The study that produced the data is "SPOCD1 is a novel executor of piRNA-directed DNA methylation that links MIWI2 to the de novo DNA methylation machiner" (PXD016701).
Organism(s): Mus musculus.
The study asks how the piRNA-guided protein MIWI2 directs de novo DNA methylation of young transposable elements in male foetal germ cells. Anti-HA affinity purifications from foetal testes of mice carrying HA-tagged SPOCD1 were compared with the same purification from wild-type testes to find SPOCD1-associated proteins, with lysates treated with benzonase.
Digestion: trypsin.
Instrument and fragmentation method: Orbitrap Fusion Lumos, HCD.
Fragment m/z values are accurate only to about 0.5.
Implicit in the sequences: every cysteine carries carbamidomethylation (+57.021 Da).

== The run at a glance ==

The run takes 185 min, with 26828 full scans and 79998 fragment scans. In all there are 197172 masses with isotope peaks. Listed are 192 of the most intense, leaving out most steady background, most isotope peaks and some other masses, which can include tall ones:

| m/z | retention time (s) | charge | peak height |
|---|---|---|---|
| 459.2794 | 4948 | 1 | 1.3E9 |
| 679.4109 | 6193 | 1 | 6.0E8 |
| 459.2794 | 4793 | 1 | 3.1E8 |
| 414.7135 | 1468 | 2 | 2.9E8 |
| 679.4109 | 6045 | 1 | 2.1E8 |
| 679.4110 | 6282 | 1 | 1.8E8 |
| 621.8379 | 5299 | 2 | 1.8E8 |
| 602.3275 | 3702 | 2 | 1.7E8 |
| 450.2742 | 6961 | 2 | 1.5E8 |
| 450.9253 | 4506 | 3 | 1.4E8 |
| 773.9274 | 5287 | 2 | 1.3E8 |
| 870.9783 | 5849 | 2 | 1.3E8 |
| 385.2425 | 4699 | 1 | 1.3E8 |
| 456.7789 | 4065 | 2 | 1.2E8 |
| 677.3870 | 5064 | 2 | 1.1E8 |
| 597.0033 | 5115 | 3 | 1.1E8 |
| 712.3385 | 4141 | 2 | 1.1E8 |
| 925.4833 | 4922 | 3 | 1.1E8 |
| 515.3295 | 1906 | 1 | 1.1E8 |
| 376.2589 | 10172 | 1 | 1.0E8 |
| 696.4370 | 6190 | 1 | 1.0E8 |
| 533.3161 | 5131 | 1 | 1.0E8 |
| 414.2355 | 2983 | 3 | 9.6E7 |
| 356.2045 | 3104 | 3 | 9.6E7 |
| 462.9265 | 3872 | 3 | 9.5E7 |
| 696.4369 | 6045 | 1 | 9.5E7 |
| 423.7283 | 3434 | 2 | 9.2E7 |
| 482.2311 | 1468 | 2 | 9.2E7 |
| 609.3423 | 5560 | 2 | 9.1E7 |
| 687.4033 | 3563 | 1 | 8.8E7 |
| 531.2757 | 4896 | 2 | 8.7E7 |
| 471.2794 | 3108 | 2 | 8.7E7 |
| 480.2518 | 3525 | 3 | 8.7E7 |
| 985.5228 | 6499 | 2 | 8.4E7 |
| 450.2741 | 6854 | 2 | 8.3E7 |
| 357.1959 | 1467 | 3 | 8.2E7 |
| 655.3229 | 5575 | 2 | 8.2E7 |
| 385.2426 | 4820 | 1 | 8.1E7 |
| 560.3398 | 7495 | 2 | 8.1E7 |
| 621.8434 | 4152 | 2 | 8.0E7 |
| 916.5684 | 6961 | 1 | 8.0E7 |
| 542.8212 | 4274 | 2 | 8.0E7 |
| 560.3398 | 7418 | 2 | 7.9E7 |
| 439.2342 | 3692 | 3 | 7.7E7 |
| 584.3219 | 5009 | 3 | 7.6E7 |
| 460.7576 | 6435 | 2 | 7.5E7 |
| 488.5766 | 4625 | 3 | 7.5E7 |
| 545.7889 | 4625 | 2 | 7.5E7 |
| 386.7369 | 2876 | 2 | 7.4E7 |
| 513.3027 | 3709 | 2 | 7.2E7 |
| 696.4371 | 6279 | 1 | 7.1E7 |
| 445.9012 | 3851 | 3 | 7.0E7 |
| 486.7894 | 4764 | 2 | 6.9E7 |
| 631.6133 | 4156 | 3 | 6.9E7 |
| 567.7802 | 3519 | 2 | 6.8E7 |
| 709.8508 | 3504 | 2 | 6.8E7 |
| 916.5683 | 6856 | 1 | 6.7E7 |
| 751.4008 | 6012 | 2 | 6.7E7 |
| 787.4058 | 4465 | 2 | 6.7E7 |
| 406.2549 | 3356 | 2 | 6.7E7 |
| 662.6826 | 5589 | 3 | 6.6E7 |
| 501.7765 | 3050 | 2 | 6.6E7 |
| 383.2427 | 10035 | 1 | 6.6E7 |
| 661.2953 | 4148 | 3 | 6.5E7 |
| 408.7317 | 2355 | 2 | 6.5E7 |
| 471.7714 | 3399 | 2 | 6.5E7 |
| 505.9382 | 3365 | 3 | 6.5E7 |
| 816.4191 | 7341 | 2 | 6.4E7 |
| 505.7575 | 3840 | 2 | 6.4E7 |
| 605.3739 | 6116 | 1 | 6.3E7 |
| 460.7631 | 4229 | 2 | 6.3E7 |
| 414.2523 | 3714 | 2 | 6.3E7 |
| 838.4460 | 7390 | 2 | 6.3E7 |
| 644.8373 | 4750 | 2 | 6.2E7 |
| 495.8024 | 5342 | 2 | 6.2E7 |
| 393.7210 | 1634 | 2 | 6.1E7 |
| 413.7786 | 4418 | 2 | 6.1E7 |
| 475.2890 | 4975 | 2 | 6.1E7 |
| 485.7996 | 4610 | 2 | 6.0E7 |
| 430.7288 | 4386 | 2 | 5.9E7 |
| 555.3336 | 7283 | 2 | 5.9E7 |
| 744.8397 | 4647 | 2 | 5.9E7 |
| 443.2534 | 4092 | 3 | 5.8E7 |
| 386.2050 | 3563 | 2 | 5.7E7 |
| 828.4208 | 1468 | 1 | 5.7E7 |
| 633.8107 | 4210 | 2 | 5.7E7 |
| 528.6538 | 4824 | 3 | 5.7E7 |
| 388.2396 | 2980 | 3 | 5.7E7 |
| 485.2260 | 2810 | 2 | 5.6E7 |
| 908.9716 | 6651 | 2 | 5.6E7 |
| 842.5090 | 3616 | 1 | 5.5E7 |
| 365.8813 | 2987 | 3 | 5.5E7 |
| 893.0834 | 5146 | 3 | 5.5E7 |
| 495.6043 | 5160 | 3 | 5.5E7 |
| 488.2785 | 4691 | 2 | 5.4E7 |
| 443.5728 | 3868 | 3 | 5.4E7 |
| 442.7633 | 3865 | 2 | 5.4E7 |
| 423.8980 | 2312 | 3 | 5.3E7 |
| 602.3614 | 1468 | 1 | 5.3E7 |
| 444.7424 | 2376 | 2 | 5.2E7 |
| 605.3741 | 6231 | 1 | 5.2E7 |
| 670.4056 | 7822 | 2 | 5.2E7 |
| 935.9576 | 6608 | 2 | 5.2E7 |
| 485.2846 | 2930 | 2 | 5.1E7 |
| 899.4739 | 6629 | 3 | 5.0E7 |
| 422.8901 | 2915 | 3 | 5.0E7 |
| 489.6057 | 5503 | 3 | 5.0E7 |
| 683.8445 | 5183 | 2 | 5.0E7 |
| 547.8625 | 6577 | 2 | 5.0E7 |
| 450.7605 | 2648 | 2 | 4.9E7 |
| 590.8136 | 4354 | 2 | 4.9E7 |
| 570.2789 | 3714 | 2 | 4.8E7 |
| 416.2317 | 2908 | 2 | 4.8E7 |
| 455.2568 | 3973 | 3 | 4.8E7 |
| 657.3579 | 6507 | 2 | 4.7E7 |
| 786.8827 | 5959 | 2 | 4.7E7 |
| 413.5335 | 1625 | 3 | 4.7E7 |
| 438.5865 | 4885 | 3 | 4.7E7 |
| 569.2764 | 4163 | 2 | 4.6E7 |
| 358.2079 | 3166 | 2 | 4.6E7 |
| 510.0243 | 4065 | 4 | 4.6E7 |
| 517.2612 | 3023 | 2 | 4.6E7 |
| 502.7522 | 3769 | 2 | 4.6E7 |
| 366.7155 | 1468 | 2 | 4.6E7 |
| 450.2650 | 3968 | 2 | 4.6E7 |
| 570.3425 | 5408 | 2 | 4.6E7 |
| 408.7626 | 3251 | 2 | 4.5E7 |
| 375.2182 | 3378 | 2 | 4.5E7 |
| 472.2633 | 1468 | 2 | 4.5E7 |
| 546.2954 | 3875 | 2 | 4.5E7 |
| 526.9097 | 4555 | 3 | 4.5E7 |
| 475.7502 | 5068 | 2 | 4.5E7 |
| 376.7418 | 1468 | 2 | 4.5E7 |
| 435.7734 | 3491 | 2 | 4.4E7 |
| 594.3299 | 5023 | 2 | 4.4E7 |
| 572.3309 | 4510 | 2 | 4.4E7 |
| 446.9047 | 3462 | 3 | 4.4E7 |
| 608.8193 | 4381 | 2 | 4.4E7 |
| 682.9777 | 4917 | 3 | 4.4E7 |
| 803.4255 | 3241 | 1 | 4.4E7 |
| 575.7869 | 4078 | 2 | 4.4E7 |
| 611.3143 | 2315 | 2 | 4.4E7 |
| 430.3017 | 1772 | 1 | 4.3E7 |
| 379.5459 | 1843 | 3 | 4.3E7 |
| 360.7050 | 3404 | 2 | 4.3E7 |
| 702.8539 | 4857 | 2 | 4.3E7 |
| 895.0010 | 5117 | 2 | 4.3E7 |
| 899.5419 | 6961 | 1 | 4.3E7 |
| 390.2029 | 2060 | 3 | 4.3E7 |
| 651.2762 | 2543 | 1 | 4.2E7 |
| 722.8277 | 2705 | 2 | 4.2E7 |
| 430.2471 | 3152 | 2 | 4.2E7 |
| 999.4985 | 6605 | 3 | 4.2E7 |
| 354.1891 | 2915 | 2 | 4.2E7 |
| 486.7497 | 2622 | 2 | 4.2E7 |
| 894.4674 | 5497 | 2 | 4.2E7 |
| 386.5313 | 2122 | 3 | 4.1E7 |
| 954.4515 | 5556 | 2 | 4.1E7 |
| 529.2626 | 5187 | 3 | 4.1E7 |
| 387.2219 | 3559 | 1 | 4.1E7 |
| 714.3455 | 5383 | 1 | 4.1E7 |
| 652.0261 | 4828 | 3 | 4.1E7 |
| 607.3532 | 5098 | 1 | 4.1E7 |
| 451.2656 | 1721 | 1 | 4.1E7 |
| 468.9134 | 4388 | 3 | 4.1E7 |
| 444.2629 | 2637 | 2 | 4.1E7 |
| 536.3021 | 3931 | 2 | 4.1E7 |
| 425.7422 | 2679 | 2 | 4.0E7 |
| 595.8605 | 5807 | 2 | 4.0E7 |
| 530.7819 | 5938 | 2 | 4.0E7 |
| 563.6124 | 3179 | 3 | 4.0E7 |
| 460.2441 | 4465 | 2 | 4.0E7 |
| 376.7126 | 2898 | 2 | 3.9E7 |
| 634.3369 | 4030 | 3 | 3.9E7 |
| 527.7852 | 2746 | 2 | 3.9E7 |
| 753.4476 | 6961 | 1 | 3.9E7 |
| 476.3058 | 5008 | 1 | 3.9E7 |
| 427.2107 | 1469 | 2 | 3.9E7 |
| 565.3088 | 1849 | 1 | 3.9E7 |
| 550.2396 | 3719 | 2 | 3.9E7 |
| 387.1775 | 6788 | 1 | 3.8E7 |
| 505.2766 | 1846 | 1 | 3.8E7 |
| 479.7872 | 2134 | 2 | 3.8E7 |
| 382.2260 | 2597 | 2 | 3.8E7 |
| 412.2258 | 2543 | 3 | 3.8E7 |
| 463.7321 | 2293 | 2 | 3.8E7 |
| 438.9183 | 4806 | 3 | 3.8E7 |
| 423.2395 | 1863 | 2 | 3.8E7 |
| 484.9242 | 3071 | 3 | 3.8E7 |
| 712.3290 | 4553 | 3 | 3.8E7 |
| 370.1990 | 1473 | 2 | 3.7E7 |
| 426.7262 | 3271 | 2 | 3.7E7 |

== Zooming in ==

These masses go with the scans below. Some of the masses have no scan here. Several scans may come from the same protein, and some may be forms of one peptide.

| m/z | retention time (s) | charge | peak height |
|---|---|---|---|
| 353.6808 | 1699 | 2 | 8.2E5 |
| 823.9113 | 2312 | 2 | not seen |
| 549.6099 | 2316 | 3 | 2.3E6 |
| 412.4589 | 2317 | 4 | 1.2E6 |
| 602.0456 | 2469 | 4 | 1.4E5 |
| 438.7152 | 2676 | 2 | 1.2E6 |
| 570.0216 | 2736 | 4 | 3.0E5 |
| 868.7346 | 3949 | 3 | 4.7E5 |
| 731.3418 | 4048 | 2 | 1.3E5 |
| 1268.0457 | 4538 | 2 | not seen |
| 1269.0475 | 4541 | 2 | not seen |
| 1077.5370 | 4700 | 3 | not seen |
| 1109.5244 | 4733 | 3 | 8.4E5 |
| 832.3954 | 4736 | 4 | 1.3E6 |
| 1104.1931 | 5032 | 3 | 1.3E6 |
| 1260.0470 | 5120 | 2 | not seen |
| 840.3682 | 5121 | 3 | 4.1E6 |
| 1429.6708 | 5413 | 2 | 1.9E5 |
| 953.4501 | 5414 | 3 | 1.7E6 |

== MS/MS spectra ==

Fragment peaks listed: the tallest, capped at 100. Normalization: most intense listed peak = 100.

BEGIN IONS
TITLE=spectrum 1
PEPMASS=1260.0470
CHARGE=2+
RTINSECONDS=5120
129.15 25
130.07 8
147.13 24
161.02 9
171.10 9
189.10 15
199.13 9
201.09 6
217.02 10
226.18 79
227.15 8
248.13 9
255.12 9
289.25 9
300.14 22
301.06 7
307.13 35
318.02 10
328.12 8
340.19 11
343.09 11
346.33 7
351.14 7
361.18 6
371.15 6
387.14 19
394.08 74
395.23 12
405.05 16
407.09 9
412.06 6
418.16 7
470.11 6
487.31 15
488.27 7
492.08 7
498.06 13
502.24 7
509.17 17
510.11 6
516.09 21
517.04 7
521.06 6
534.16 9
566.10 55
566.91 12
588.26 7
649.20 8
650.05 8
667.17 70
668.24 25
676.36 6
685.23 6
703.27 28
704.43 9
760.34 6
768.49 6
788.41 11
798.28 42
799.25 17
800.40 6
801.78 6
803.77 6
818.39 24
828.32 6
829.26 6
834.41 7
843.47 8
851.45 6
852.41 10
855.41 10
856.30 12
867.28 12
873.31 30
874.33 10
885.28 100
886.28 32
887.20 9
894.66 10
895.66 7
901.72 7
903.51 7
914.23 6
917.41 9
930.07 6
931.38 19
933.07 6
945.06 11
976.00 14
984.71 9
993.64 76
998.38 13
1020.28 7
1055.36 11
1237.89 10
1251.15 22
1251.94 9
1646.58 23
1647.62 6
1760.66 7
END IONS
Best hit: TSESEPKNFTDDLGLSMTGDSCK - high, 99%
Source protein: TP53-binding protein 1 (Tp53bp1, P70399)
Peak identities:
885.28 y(8)
993.64 y(18)^2
394.08 y(3)
667.17 y(6)
566.10 y(5)
798.28 y(7)
307.13 y(2)
886.28 y(8) 13C
873.31 b(8)
668.24 y(6) 13C
147.13 y(1)
1646.58 y(15)
300.14 b(3)-H2O
1251.15 p-H2O^2
516.09 b(5)-H2O
387.14 b(4)-H2O
799.25 y(7) 13C
509.17 y(4)
405.05 b(4)
189.10 b(2)
998.38 y(9)
395.23 y(3) 13C
856.30 b(8)-NH3
566.91 y(5) 13C
867.28 y(8)-H2O
945.06 y(17)^2
1055.36 y(10)
855.41 b(8)-H2O
874.33 b(8) 13C
318.02 b(3)
171.10 b(2)-H2O
534.16 b(5)
161.02 a(2)
649.20 y(6)-H2O
517.04 b(5)-H2O 13C
1760.66 y(16)
492.08 y(4)-NH3
1020.28 b(9)
676.36 b(12)^2
1647.62 y(15) 13C
510.11 y(4) 13C

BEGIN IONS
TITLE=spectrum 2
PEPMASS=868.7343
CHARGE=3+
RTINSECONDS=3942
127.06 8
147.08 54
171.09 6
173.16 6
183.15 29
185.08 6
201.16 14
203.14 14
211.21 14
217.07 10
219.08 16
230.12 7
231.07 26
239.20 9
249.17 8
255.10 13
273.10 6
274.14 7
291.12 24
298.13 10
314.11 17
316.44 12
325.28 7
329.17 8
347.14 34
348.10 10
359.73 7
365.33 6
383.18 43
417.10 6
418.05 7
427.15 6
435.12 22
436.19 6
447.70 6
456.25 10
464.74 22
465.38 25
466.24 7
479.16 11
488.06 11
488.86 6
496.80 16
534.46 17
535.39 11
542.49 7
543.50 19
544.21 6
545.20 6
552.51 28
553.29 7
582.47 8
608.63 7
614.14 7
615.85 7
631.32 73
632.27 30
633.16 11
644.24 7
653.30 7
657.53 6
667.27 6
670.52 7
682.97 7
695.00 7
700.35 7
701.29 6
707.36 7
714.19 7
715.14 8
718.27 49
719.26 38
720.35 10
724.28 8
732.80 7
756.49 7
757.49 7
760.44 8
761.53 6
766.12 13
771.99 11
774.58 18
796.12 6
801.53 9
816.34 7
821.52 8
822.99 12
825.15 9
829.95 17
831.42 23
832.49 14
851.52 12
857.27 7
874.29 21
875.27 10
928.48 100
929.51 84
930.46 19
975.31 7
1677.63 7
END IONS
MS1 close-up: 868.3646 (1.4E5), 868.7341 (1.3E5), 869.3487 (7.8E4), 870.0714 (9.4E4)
Best hit: TEEDRENTQIDDTEPLSPVSNSK - high, 99%
Source protein: TP53-binding protein 1 (Tp53bp1, P70399)
Peak identities:
928.48 y(9)
631.32 y(6)
147.08 y(1)
718.27 y(7)
632.27 y(6) 13C
552.51 b(9)^2
231.07 b(2)
831.42 y(8)
464.74 y(9)^2
435.12 y(4)
874.29 b(7)
774.58 b(13)^2
829.95 b(14)-H2O^2
203.14 a(2)
832.49 y(8) 13C
316.44 y(6)^2 or b(5)^2
488.06 b(8)^2
217.07 y(2)-NH3
875.27 b(7) 13C
724.28 b(12)^2
975.31 b(8)
695.00 y(13)^2
359.73 y(7)^2
857.27 b(7)-NH3
700.35 y(7)-H2O
436.19 y(4) 13C
417.10 y(4)-H2O

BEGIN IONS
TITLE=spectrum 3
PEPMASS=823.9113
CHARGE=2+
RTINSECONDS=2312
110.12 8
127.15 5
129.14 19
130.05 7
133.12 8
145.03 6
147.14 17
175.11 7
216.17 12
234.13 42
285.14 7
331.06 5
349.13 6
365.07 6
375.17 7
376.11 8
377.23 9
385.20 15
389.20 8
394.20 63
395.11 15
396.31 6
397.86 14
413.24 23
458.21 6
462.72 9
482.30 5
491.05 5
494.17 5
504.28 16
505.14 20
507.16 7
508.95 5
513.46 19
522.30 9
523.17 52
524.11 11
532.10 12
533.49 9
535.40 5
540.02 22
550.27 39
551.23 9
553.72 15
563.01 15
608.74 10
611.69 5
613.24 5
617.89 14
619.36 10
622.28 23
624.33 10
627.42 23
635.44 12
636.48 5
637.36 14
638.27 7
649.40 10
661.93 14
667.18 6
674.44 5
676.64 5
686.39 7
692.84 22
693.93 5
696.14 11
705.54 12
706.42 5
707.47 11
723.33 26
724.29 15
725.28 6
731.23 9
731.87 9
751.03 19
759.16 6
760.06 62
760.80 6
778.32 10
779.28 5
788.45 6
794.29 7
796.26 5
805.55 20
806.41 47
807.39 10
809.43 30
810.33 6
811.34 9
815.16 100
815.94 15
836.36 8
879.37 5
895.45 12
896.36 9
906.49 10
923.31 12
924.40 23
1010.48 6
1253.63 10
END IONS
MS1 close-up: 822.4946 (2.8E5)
Best hit: KGGGLHSSSLTVECSK - high, 99%
Source protein: TP53-binding protein 1 (Tp53bp1, P70399)
Peak identities:
815.16 p-H2O^2
394.20 y(3)
760.06 y(15)^2
523.17 y(4)
234.13 y(2)
550.27 b(6)
723.33 y(6)
413.24 b(5)
622.28 y(5)
924.40 b(10)
627.42 b(13)^2
513.46 b(11)^2
129.14 y(1)-H2O
751.03 b(15)^2 or y(15)-H2O^2
147.14 y(1)
385.20 a(5)
395.11 y(3) 13C
637.36 b(7)
617.89 y(11)^2
923.31 y(8)
216.17 y(2)-H2O
707.47 b(14)^2 or b(8)-NH3
524.11 y(4) 13C
1253.63 b(13)
906.49 b(10)-H2O
619.36 b(7)-H2O
811.34 b(9)
462.72 b(10)^2 or y(8)^2
522.30 a(6)
551.23 b(6) 13C
836.36 y(7)
110.12 Imm-H
376.11 y(3)-H2O
638.27 b(7) 13C
794.29 b(9)-NH3
1010.48 y(9)
674.44 y(12)^2

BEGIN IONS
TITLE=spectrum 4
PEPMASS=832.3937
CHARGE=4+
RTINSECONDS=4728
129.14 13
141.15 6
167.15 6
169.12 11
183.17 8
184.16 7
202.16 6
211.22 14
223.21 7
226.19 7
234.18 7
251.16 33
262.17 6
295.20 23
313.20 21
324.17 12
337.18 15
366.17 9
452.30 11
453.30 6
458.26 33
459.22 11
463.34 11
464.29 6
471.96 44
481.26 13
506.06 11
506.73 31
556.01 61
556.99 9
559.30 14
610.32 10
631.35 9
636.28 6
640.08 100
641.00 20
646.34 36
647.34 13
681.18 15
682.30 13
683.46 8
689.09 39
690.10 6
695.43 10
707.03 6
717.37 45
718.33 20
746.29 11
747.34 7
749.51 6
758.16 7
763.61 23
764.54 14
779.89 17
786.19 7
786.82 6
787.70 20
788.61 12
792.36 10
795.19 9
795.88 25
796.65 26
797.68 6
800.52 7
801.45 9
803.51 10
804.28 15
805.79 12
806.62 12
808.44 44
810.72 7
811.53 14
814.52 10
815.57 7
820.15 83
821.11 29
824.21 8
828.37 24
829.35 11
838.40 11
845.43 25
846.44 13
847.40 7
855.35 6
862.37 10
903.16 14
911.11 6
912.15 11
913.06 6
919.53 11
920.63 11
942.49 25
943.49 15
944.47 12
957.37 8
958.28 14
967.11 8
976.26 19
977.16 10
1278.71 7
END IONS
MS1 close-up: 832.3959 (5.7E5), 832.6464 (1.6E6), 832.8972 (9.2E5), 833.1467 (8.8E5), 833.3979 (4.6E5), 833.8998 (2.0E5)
Best hit: LHDDEAM[+15.9949]ETEKPLLPSQPAVS[+79.9663]PQASTPVSR - fairly high, 95%
Source protein: TP53-binding protein 1 (Tp53bp1, P70399)
Peak identities:
640.08 y(13)-H3PO4^2 or y(12)^2
820.15 b(14)^2
556.01 y(11)-H3PO4^2
717.37 y(7)
471.96 y(9)^2
689.09 y(13)^2
646.34 y(6)
251.16 b(2)
458.26 y(4)
506.73 y(10)-H3PO4^2
796.65 y(15)^2
845.43 y(8)
942.49 y(9)
718.33 y(7) 13C
976.26 b(17)^2
681.18 b(6)
943.49 y(9) 13C
559.30 y(5)
958.28 y(18)^2
481.26 b(4)
647.34 y(6) 13C
846.44 y(8) 13C
459.22 y(4) 13C
912.15 b(16)^2
610.32 b(5)
366.17 b(3)
967.11 b(17)-H2O^2
957.37 b(8)
1278.71 y(13)-H3PO4
223.21 a(2)
262.17 y(2)

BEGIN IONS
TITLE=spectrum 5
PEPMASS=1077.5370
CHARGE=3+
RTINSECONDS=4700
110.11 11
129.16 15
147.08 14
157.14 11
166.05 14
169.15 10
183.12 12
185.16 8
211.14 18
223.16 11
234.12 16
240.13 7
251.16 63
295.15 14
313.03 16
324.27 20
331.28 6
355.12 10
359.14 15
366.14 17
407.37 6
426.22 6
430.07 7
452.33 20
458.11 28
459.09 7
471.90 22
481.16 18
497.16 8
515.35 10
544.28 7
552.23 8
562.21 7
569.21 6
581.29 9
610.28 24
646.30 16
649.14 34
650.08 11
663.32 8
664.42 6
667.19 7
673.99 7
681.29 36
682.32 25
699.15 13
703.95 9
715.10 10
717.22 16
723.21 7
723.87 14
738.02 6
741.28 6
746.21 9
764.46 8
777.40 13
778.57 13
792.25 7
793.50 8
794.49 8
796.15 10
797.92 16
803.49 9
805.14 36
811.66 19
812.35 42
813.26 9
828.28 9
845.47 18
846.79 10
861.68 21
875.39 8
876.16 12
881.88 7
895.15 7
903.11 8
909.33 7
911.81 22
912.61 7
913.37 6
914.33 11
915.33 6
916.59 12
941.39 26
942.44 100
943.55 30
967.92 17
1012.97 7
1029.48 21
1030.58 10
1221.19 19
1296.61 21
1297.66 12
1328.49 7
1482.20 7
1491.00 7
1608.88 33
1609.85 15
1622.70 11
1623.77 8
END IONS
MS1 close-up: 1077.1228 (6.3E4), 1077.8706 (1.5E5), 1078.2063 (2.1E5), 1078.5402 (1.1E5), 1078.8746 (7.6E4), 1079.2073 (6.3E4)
Against scan 4, this peptide measures about 95.96 Da lighter. The peaks in common include that scan's b(3), b(4), b(5), b(6), y(6), y(8), y(9) and y(9)^2.
Best hit: LHDDEAMETEKPLLPSQPAVSPQASTPVSR - high, 99%
Source protein: TP53-binding protein 1 (Tp53bp1, P70399)
Peak identities:
942.44 y(9)
251.16 b(2)
812.35 b(7)
805.14 y(16)^2
681.29 b(6)
649.14 y(13)^2
1608.88 y(16)
943.55 y(9) 13C
941.39 b(8)
610.28 b(5)
471.90 y(9)^2
1029.48 y(10)
1296.61 y(13)
861.68 y(17)^2
481.16 b(4)
845.47 y(8)
366.14 b(3)
967.92 b(17)^2
646.30 y(6)
1609.85 y(16) 13C
1297.66 y(13) 13C
223.16 a(2)
110.11 Imm-H
157.14 y(1)-H2O
1622.70 b(14)
796.15 y(16)-H2O^2 or b(22)^3
515.35 y(10)^2
813.26 b(7) 13C
1623.77 b(14) 13C
663.32 b(6)-H2O
1491.00 y(28)^2
895.15 b(16)-H2O^2

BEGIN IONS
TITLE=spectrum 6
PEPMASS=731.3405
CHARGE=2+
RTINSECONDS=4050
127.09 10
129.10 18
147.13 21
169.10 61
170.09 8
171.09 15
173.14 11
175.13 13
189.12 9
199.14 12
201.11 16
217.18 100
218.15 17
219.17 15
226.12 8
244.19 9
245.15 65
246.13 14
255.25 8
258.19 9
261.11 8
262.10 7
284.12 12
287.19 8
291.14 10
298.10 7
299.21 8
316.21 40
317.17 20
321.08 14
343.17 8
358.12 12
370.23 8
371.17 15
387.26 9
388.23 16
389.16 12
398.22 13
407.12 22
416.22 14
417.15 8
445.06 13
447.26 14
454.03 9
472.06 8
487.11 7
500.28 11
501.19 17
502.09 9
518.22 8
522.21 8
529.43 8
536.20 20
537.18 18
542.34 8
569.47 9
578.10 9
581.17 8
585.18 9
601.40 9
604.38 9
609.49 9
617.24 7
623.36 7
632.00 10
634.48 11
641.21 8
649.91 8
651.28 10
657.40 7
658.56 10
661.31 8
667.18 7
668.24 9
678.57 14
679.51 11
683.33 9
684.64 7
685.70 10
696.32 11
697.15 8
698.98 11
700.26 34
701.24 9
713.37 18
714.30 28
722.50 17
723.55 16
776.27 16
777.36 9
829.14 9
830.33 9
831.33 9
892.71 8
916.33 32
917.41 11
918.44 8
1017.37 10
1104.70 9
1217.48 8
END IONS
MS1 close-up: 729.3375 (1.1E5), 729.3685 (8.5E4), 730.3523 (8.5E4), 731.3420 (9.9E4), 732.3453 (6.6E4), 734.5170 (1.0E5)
Best hit: LMLSTSEYSQ[+0.9840]SSK - fairly high, 95%
Source protein: TP53-binding protein 1 (Tp53bp1, P70399)
Peak identities:
217.18 a(2)
245.15 b(2)
700.26 y(6)
916.33 y(8)
147.13 y(1)
129.10 y(1)-H2O
537.18 y(5)
722.50 p-H2O^2
321.08 y(3)
445.06 b(4)
358.12 b(3)
917.41 y(8) 13C
1017.37 y(9)
701.24 y(6) 13C
518.22 a(5)
1217.48 y(11)

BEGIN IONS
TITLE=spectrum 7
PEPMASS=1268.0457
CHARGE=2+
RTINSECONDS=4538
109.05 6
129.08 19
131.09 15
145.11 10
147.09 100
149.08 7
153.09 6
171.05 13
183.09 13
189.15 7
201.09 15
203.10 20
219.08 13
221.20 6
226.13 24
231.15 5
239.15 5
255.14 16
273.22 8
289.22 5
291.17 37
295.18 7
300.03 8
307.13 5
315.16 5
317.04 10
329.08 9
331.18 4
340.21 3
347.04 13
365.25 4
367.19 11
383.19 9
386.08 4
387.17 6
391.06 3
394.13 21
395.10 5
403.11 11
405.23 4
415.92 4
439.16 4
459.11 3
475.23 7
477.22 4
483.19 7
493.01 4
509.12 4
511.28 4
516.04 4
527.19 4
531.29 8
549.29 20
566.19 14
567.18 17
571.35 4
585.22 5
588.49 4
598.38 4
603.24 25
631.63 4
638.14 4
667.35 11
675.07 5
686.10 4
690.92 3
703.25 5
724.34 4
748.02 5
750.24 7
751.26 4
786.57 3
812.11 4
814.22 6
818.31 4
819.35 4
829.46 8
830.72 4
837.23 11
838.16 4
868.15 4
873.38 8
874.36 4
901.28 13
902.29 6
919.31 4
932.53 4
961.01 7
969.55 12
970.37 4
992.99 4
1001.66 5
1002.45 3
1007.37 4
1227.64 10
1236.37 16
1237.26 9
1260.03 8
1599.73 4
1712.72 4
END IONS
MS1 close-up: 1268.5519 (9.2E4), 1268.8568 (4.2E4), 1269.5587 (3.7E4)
Relative to scan 1, the neutral mass is about 16.00 Da heavier. Shared peaks include that scan's b(4), b(8), y(1), y(2), y(3), y(4), y(5) and y(6). Shifted by that mass: scan 1's y(7) to 814.22, y(8) to 901.28.
Best hit: TSESEPKNFTDDLGLSM[+15.9949]TGDSCK - high, 99%
Source protein: TP53-binding protein 1 (Tp53bp1, P70399)
Peak identities:
147.09 y(1)
603.24 a(6)
394.13 y(3)
129.08 y(1)-H2O
1236.37 b(11)
566.19 y(5)
901.28 y(8)
171.05 b(2)-H2O
667.35 y(6)
1237.26 b(11) 13C
300.03 b(3)-H2O
873.38 b(8)
189.15 b(2)
814.22 y(7)
387.17 b(4)-H2O
902.29 y(8) 13C
395.10 y(3) 13C
307.13 y(2)
874.36 b(8) 13C
509.12 y(4)
405.23 b(4)

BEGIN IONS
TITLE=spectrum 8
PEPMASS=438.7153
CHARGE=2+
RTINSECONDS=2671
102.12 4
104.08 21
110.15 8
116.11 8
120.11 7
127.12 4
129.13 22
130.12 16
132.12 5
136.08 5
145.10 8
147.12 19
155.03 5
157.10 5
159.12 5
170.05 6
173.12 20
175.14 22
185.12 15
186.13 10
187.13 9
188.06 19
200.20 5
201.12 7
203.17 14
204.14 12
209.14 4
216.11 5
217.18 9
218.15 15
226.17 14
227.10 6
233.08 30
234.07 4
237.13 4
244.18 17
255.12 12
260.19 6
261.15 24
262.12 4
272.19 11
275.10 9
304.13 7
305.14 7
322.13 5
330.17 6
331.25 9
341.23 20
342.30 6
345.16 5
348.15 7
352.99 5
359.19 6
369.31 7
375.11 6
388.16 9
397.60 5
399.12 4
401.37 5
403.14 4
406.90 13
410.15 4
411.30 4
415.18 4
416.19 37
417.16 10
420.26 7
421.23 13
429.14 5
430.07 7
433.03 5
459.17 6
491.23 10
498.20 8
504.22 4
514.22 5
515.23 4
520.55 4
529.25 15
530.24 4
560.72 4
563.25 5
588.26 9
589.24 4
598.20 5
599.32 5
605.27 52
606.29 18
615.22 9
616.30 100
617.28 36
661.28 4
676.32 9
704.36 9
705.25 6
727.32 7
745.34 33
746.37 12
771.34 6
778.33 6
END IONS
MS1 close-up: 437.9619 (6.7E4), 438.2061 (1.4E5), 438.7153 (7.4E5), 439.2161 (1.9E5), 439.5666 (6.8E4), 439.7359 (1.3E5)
Best hit: MESLGSPR - high, 99%
Source protein: TP53-binding protein 1 (Tp53bp1, P70399)
Peak identities:
616.30 y(6)
605.27 b(6)
416.19 y(4)
617.28 y(6) 13C
745.34 y(7)
233.08 a(2)
261.15 b(2)
175.14 y(1)
606.29 b(6) 13C
529.25 y(5)
746.37 y(7) 13C
255.12 y(2)-NH3
272.19 y(2)
417.16 y(4) 13C
727.32 y(7)-H2O
348.15 b(3)
330.17 b(3)-H2O
359.19 y(3)
599.32 y(6)-NH3
157.10 y(1)-H2O
530.24 y(5) 13C
399.12 y(4)-NH3

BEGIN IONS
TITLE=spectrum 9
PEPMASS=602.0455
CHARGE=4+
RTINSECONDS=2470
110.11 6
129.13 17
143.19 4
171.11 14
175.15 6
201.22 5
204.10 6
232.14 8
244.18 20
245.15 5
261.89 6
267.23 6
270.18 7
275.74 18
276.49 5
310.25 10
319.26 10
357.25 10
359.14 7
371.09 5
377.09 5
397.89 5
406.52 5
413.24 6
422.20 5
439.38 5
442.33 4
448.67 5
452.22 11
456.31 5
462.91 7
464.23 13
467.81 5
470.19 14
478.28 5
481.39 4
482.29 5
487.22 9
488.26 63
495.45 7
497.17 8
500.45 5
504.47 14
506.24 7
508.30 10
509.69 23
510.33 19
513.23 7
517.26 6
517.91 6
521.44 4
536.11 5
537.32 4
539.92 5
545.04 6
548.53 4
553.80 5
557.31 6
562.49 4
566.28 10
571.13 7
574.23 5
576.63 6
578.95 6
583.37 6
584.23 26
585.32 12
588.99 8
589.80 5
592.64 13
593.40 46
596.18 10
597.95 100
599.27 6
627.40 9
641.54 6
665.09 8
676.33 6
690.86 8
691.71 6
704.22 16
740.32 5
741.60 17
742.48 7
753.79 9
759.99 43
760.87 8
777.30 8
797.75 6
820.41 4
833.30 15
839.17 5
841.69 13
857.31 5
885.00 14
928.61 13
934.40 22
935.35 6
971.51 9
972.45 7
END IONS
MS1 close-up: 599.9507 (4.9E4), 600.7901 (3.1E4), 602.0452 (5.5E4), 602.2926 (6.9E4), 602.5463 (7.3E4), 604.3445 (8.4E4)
Best hit: KGGGLHSSSLTVECSKTSESEPK - high, 99%
Source protein: TP53-binding protein 1 (Tp53bp1, P70399)
Peak identities:
597.95 p-H2O^4
759.99 y(22)^3
244.18 y(2)
275.74 b(6)^2
129.13 y(1)-H2O
741.60 y(13)^2
504.47 b(11)-H2O^2
885.00 y(16)^2
928.61 y(17)^2
841.69 y(15)^2
319.26 b(7)^2
627.40 b(13)^2
665.09 y(18)^3
777.30 y(7)
690.86 y(12)^2
413.24 b(5)
110.11 Imm-H
676.33 y(6)

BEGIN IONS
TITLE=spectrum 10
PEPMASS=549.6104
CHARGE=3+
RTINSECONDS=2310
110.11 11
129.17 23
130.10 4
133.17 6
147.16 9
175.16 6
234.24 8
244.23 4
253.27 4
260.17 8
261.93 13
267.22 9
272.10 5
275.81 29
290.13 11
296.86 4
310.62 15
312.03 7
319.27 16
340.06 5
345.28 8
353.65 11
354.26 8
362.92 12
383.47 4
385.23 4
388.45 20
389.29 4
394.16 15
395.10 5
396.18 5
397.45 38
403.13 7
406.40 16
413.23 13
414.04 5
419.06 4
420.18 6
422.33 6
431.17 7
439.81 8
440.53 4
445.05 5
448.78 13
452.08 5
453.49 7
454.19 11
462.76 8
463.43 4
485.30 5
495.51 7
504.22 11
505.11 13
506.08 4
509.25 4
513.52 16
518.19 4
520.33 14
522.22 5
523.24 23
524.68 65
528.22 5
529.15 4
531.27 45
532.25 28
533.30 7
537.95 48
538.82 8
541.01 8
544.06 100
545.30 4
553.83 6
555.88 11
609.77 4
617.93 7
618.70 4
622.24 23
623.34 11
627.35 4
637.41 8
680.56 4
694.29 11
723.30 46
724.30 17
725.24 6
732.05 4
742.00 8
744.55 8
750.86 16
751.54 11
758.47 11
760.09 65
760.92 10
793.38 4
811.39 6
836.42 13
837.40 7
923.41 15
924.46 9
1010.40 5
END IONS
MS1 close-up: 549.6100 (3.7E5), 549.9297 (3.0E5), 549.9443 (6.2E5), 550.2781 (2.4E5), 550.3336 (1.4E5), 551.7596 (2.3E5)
The same neutral mass as scan 3, in a different charge state and at about the same time. The peaks in common include scan 3's y(4), y(5), y(6), y(7), y(8), y(9), y(11)^2 and y(15)^2.
Best hit: KGGGLHSSSLTVECSK - high, 99%
Source protein: TP53-binding protein 1 (Tp53bp1, P70399)
Peak identities:
760.09 y(15)^2
723.30 y(6)
397.45 b(9)-H2O^2
275.81 b(6)^2
622.24 y(5)
523.24 y(4)
750.86 b(15)^2 or y(15)-H2O^2
406.40 b(9)^2
513.52 b(11)^2
319.27 b(7)^2
394.16 y(3)
923.41 y(8)
836.42 y(7)
413.23 b(5)
362.92 b(8)^2
110.11 Imm-H
504.22 b(11)-H2O^2
623.34 y(5) 13C
147.16 y(1)
637.41 b(7)
742.00 b(15)-H2O^2
234.24 y(2)
617.93 y(11)^2
837.40 y(7) 13C
811.39 b(9)
1010.40 y(9)
396.18 b(5)-NH3
395.10 y(3) 13C
627.35 b(13)^2
793.38 b(9)-H2O

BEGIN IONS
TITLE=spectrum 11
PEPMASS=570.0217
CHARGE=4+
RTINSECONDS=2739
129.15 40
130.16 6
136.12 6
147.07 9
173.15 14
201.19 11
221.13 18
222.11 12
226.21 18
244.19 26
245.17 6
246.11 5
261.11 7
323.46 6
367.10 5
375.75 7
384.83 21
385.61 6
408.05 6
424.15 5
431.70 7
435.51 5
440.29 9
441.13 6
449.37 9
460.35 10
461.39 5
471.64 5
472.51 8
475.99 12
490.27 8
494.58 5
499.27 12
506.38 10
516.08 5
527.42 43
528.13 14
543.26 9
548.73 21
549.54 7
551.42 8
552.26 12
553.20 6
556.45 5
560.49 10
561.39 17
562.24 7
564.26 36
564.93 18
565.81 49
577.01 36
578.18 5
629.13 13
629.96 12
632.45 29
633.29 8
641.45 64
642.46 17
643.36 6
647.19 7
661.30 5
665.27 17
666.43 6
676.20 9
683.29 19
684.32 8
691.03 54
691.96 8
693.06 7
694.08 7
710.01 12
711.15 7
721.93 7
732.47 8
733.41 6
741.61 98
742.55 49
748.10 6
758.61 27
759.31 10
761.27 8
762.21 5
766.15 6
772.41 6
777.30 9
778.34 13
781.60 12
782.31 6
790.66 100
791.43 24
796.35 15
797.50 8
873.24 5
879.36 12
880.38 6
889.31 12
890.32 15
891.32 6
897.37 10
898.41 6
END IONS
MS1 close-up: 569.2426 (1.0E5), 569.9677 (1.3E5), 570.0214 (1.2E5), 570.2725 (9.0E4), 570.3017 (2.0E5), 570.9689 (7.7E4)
Against scan 9, this peptide measures about 128.10 Da lighter. Shared peaks include that scan's y(2), y(6), y(7), y(12)^2 and y(13)^2.
Best hit: GGGLHSSSLTVECSKTSESEPK - high, 99%
Source protein: TP53-binding protein 1 (Tp53bp1, P70399)
Peak identities:
741.61 y(13)^2
641.45 y(11)^2
691.03 y(12)^2
565.81 p-H2O^4
129.15 y(1)-H2O
577.01 y(10)^2
244.19 y(2)
683.29 b(8)
226.21 y(2)-H2O
665.27 b(8)-H2O or y(18)^3
796.35 b(9)
778.34 b(9)-H2O
879.36 b(10)-H2O
759.31 y(7)-H2O
897.37 b(10)
460.35 y(4)
147.07 y(1)
449.37 b(10)^2
777.30 y(7)
676.20 y(6)
797.50 b(9) 13C
684.32 b(8) 13C
880.38 b(10)-H2O 13C
898.41 b(10) 13C

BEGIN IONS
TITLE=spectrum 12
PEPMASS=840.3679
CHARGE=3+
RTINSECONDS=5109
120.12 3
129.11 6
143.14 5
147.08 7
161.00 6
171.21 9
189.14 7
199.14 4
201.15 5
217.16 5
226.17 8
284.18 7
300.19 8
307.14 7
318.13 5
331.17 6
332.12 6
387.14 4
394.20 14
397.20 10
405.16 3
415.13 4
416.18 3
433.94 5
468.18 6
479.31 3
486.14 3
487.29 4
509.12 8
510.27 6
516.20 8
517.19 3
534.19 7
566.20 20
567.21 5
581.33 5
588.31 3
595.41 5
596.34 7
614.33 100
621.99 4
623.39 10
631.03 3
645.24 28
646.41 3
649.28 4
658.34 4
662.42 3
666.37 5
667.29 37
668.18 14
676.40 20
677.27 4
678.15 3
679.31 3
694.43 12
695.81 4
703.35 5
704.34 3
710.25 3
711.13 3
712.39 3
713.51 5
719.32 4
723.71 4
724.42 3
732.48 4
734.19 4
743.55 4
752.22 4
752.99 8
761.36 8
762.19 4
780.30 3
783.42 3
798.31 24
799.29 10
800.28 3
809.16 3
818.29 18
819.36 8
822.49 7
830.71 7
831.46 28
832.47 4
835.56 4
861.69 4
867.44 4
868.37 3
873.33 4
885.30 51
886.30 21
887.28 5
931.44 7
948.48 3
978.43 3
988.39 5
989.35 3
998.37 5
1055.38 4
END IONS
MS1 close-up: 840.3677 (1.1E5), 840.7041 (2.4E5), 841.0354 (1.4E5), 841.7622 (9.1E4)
The same neutral mass as scan 1, at another charge and at about the same time. Recurring here: scan 1's y(3), y(4), y(5), y(6), y(7), y(8), y(9) and y(10).
Best hit: TSESEPKNFTDDLGLSMTGDSCK - high, 99%
Source protein: TP53-binding protein 1 (Tp53bp1, P70399)
Peak identities:
885.30 y(8)
667.29 y(6)
798.31 y(7)
886.30 y(8) 13C
566.20 y(5)
676.40 b(12)^2
818.29 b(15)^2
668.18 y(6) 13C
394.20 y(3)
799.29 y(7) 13C
761.36 b(14)^2
516.20 b(5)-H2O
509.12 y(4)
307.14 y(2)
189.14 b(2)
534.19 b(5)
147.08 y(1)
129.11 y(1)-H2O
998.37 y(9)
567.21 y(5) 13C
318.13 b(3)
649.28 y(6)-H2O
873.33 b(8)
1055.38 y(10)
387.14 b(4)-H2O
405.16 b(4)
780.30 y(7)-H2O
120.12 Imm-F
517.19 b(5)-H2O 13C

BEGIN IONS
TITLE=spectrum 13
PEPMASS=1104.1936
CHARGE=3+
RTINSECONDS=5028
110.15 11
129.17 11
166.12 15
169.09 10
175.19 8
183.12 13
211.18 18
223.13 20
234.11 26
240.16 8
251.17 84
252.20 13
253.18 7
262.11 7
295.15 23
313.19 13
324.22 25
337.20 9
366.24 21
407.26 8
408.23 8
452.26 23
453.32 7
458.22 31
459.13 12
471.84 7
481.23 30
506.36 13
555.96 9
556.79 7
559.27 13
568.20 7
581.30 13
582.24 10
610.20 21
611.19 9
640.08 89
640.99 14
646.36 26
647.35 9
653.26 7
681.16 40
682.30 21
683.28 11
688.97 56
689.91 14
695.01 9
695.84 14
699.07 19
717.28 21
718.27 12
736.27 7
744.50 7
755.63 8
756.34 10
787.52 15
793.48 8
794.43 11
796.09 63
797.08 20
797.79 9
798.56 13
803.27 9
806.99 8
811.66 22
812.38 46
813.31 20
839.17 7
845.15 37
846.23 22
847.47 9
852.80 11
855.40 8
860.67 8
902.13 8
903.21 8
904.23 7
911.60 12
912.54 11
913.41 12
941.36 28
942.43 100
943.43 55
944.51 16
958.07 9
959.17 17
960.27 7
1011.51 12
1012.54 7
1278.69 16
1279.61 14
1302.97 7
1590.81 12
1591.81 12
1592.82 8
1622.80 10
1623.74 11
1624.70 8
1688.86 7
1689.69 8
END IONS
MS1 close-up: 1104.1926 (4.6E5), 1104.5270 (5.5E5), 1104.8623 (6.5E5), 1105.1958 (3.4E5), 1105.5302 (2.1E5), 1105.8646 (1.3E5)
Compared with scan 4, the neutral mass is about 15.99 Da lighter. Recurring here: that scan's y(4), y(5), y(6), y(7), y(9), y(9)^2, y(13)^2 and y(18)^2. Shifted by that mass: that scan's b(8) to 941.36.
Best hit: LHDDEAMETEKPLLPSQPAVS[+79.9663]PQASTPVSR - high, 98%
Source protein: TP53-binding protein 1 (Tp53bp1, P70399)
Peak identities:
942.43 y(9)
251.17 b(2)
796.09 y(16)-H3PO4^2 or y(15)^2
688.97 y(13)^2
943.43 y(9) 13C
812.38 b(7)
681.16 b(6)
845.15 y(16)^2
458.22 y(4)
481.23 b(4)
941.36 b(8)
646.36 y(6)
610.20 b(5)
717.28 y(7)
682.30 b(6) 13C
366.24 b(3)
223.13 a(2)
813.31 b(7) 13C
699.07 b(12)^2
959.17 b(17)-H2O^2
1278.69 y(13)-H3PO4
787.52 y(15)-H2O^2
1279.61 y(12)
506.36 y(10)-H3PO4^2
559.27 y(5)
1011.51 y(10)-H3PO4
718.27 y(7) 13C
459.13 y(4) 13C
1590.81 y(16)-H3PO4 or y(29)-NH3^2
1623.74 b(14) 13C
110.15 Imm-H
1622.80 b(14)
647.35 y(6) 13C
611.19 b(5) 13C
958.07 y(18)^2
555.96 y(11)-H3PO4^2
175.19 y(1)
1689.69 y(16) 13C
860.67 b(15)^2
653.26 a(6)
1688.86 y(16)
262.11 y(2)
471.84 y(9)^2
1012.54 y(10)-H3PO4 13C

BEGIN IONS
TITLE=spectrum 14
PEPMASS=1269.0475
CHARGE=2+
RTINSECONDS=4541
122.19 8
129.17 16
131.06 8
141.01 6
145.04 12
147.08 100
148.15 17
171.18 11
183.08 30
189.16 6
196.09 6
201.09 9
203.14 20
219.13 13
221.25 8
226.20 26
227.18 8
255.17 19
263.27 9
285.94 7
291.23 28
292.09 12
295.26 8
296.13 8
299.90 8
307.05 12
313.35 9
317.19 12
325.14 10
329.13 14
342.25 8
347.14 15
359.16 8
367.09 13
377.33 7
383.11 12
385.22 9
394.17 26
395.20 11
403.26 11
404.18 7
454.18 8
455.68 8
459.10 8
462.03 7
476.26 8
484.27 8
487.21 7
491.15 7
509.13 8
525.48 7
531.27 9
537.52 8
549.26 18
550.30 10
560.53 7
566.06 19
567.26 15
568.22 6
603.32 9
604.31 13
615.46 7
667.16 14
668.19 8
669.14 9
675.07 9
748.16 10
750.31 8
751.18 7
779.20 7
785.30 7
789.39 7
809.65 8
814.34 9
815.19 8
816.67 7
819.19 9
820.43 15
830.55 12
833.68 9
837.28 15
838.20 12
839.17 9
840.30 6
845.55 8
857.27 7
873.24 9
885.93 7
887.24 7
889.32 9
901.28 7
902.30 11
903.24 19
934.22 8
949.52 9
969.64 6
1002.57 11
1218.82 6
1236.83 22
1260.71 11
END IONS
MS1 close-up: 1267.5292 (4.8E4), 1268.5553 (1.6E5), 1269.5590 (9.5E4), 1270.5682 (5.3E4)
Best hit: TSESEPKNFTDDLGLSM[+15.9949]TGDSCK selected as M+2 - high, 99%
Source protein: TP53-binding protein 1 (Tp53bp1, P70399)
Peak identities:
147.08 y(1)
394.17 y(3)
566.06 y(5)
549.26 y(5)-NH3
129.17 y(1)-H2O
667.16 y(6)
307.05 y(2)
1002.57 b(9)-H2O
171.18 b(2)-H2O
603.32 a(6)
814.34 y(7)
873.24 b(8)
509.13 y(4)
845.55 a(8)
901.28 y(8)
491.15 y(4)-H2O
189.16 b(2)

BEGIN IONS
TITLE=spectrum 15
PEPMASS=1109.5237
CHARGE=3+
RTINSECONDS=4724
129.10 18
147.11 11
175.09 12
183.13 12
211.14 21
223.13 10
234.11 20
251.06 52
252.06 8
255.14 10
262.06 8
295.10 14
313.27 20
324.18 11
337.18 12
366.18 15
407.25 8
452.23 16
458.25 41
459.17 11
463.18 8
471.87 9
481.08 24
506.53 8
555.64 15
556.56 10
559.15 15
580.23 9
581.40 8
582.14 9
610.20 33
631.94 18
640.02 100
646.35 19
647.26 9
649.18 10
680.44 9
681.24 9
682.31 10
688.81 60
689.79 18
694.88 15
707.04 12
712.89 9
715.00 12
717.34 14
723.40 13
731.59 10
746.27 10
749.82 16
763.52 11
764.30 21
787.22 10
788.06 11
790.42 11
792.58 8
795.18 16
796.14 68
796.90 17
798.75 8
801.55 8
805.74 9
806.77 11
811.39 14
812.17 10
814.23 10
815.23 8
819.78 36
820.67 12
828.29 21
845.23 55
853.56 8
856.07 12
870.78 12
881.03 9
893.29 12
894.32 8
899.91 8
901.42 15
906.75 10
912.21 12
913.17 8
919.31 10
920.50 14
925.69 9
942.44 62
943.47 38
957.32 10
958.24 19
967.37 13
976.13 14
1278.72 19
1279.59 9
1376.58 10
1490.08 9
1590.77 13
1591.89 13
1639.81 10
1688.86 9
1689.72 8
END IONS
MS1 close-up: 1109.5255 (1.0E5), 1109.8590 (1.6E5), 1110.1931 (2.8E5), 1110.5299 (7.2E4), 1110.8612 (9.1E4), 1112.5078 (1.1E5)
Same neutral mass as scan 4, in a different charge state and at about the same time. Shared peaks include that scan's y(4), y(5), y(6), y(7), y(9), y(9)^2, y(13)^2 and y(18)^2.
Best hit: LHDDEAM[+15.9949]ETEKPLLPSQPAVS[+79.9663]PQASTPVSR - high, 98%
Source protein: TP53-binding protein 1 (Tp53bp1, P70399)
Peak identities:
640.02 y(13)-H3PO4^2 or y(12)^2
796.14 y(15)^2 or y(16)-H3PO4^2
942.44 y(9)
688.81 y(13)^2
845.23 y(16)^2 or y(8)
251.06 b(2)
458.25 y(4)
943.47 y(9) 13C
819.78 b(14)^2
610.20 b(5)
481.08 b(4)
828.29 b(7)
958.24 y(18)^2
646.35 y(6)
1278.72 y(13)-H3PO4
366.18 b(3)
901.42 y(17)^2
559.15 y(5)
976.13 b(17)^2
717.34 y(7)
1590.77 y(16)-H3PO4
1591.89 y(16)-H3PO4 13C
707.04 b(12)^2 or b(19)^3
912.21 b(16)^2
175.09 y(1)
763.52 b(13)^2
459.17 y(4) 13C
957.32 b(8)
1376.58 y(13)
223.13 a(2)
906.75 y(25)^3
1279.59 y(12)
471.87 y(9)^2
1688.86 y(16)
647.26 y(6) 13C
463.18 b(4)-H2O
1689.72 y(16) 13C
262.06 y(2)

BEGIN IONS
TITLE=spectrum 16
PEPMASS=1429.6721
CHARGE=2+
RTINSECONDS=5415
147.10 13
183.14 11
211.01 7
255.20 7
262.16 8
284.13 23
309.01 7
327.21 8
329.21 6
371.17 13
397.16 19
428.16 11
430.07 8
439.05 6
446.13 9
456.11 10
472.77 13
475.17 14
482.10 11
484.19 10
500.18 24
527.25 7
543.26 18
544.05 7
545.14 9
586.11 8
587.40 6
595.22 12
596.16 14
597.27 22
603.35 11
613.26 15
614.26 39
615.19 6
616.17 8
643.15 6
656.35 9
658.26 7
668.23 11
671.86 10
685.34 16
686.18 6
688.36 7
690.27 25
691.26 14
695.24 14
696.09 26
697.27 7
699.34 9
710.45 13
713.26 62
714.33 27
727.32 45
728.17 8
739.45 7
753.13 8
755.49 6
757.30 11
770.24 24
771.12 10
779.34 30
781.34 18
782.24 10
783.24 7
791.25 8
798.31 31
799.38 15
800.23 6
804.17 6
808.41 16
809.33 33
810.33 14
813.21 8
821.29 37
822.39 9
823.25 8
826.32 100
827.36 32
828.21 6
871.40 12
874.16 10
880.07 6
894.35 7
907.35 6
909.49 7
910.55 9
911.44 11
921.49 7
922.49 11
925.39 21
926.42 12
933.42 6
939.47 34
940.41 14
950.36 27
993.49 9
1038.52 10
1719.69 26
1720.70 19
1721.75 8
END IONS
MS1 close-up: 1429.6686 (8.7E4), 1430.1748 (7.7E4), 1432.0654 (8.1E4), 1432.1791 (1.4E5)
Best hit: LPADSENVLVTPSQDDQVEMSQNVDK - high, 99%
Source protein: TP53-binding protein 1 (Tp53bp1, P70399)
Peak identities:
826.32 b(8)
727.32 b(7)
821.29 y(7)
939.47 b(9)
809.33 b(8)-NH3
827.36 b(8) 13C
798.31 a(8)
950.36 y(8)
1719.69 y(15)
690.27 y(6)
1720.70 y(15) 13C
397.16 b(4)
808.41 b(8)-H2O
613.26 b(6)
810.33 b(8)-NH3 13C
475.17 y(4)
691.26 y(6) 13C
940.41 b(9) 13C
147.10 y(1)
595.22 b(6)-H2O
603.35 y(5)
922.49 b(9)-NH3
911.44 a(9)
183.14 a(2)
484.19 b(5)
1038.52 b(10)
456.11 a(5)
699.34 a(7)
822.39 y(7) 13C
262.16 y(2)
728.17 b(7) 13C
921.49 b(9)-H2O
211.01 b(2)
933.42 y(8)-NH3

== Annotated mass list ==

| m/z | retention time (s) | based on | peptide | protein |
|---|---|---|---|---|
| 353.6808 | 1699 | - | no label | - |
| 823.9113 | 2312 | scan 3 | KGGGLHSSSLTVECSK | Tp53bp1 |
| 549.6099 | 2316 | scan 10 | KGGGLHSSSLTVECSK | Tp53bp1 |
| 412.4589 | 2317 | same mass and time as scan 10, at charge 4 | KGGGLHSSSLTVECSK | Tp53bp1 |
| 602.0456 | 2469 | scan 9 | KGGGLHSSSLTVECSKTSESEPK | Tp53bp1 |
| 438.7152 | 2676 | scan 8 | MESLGSPR | Tp53bp1 |
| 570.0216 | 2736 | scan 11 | GGGLHSSSLTVECSKTSESEPK | Tp53bp1 |
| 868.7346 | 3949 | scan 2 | TEEDRENTQIDDTEPLSPVSNSK | Tp53bp1 |
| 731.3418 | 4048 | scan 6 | LMLSTSEYSQ[+0.9840]SSK | Tp53bp1 |
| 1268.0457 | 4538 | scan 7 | TSESEPKNFTDDLGLSM[+15.9949]TGDSCK | Tp53bp1 |
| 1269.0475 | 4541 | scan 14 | TSESEPKNFTDDLGLSM[+15.9949]TGDSCK selected as M+2 | Tp53bp1 |
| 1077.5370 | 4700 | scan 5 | LHDDEAMETEKPLLPSQPAVSPQASTPVSR | Tp53bp1 |
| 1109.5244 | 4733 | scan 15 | LHDDEAM[+15.9949]ETEKPLLPSQPAVS[+79.9663]PQASTPVSR | Tp53bp1 |
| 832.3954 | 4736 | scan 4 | LHDDEAM[+15.9949]ETEKPLLPSQPAVS[+79.9663]PQASTPVSR | Tp53bp1 |
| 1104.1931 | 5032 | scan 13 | LHDDEAMETEKPLLPSQPAVS[+79.9663]PQASTPVSR | Tp53bp1 |
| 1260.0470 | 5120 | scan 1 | TSESEPKNFTDDLGLSMTGDSCK | Tp53bp1 |
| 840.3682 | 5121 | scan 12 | TSESEPKNFTDDLGLSMTGDSCK | Tp53bp1 |
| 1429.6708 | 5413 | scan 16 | LPADSENVLVTPSQDDQVEMSQNVDK | Tp53bp1 |
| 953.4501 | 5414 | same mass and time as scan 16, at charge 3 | LPADSENVLVTPSQDDQVEMSQNVDK | Tp53bp1 |

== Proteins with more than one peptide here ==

- Scans 1, 2, 3, 4, 5, 6, 7, 8, 9, 10, 11, 12, 13, 14, 15 and 16: 9 peptides of TP53-binding protein 1 (Tp53bp1, P70399). These scans cover residues 409-438 and 476-584 of its 1969 residues.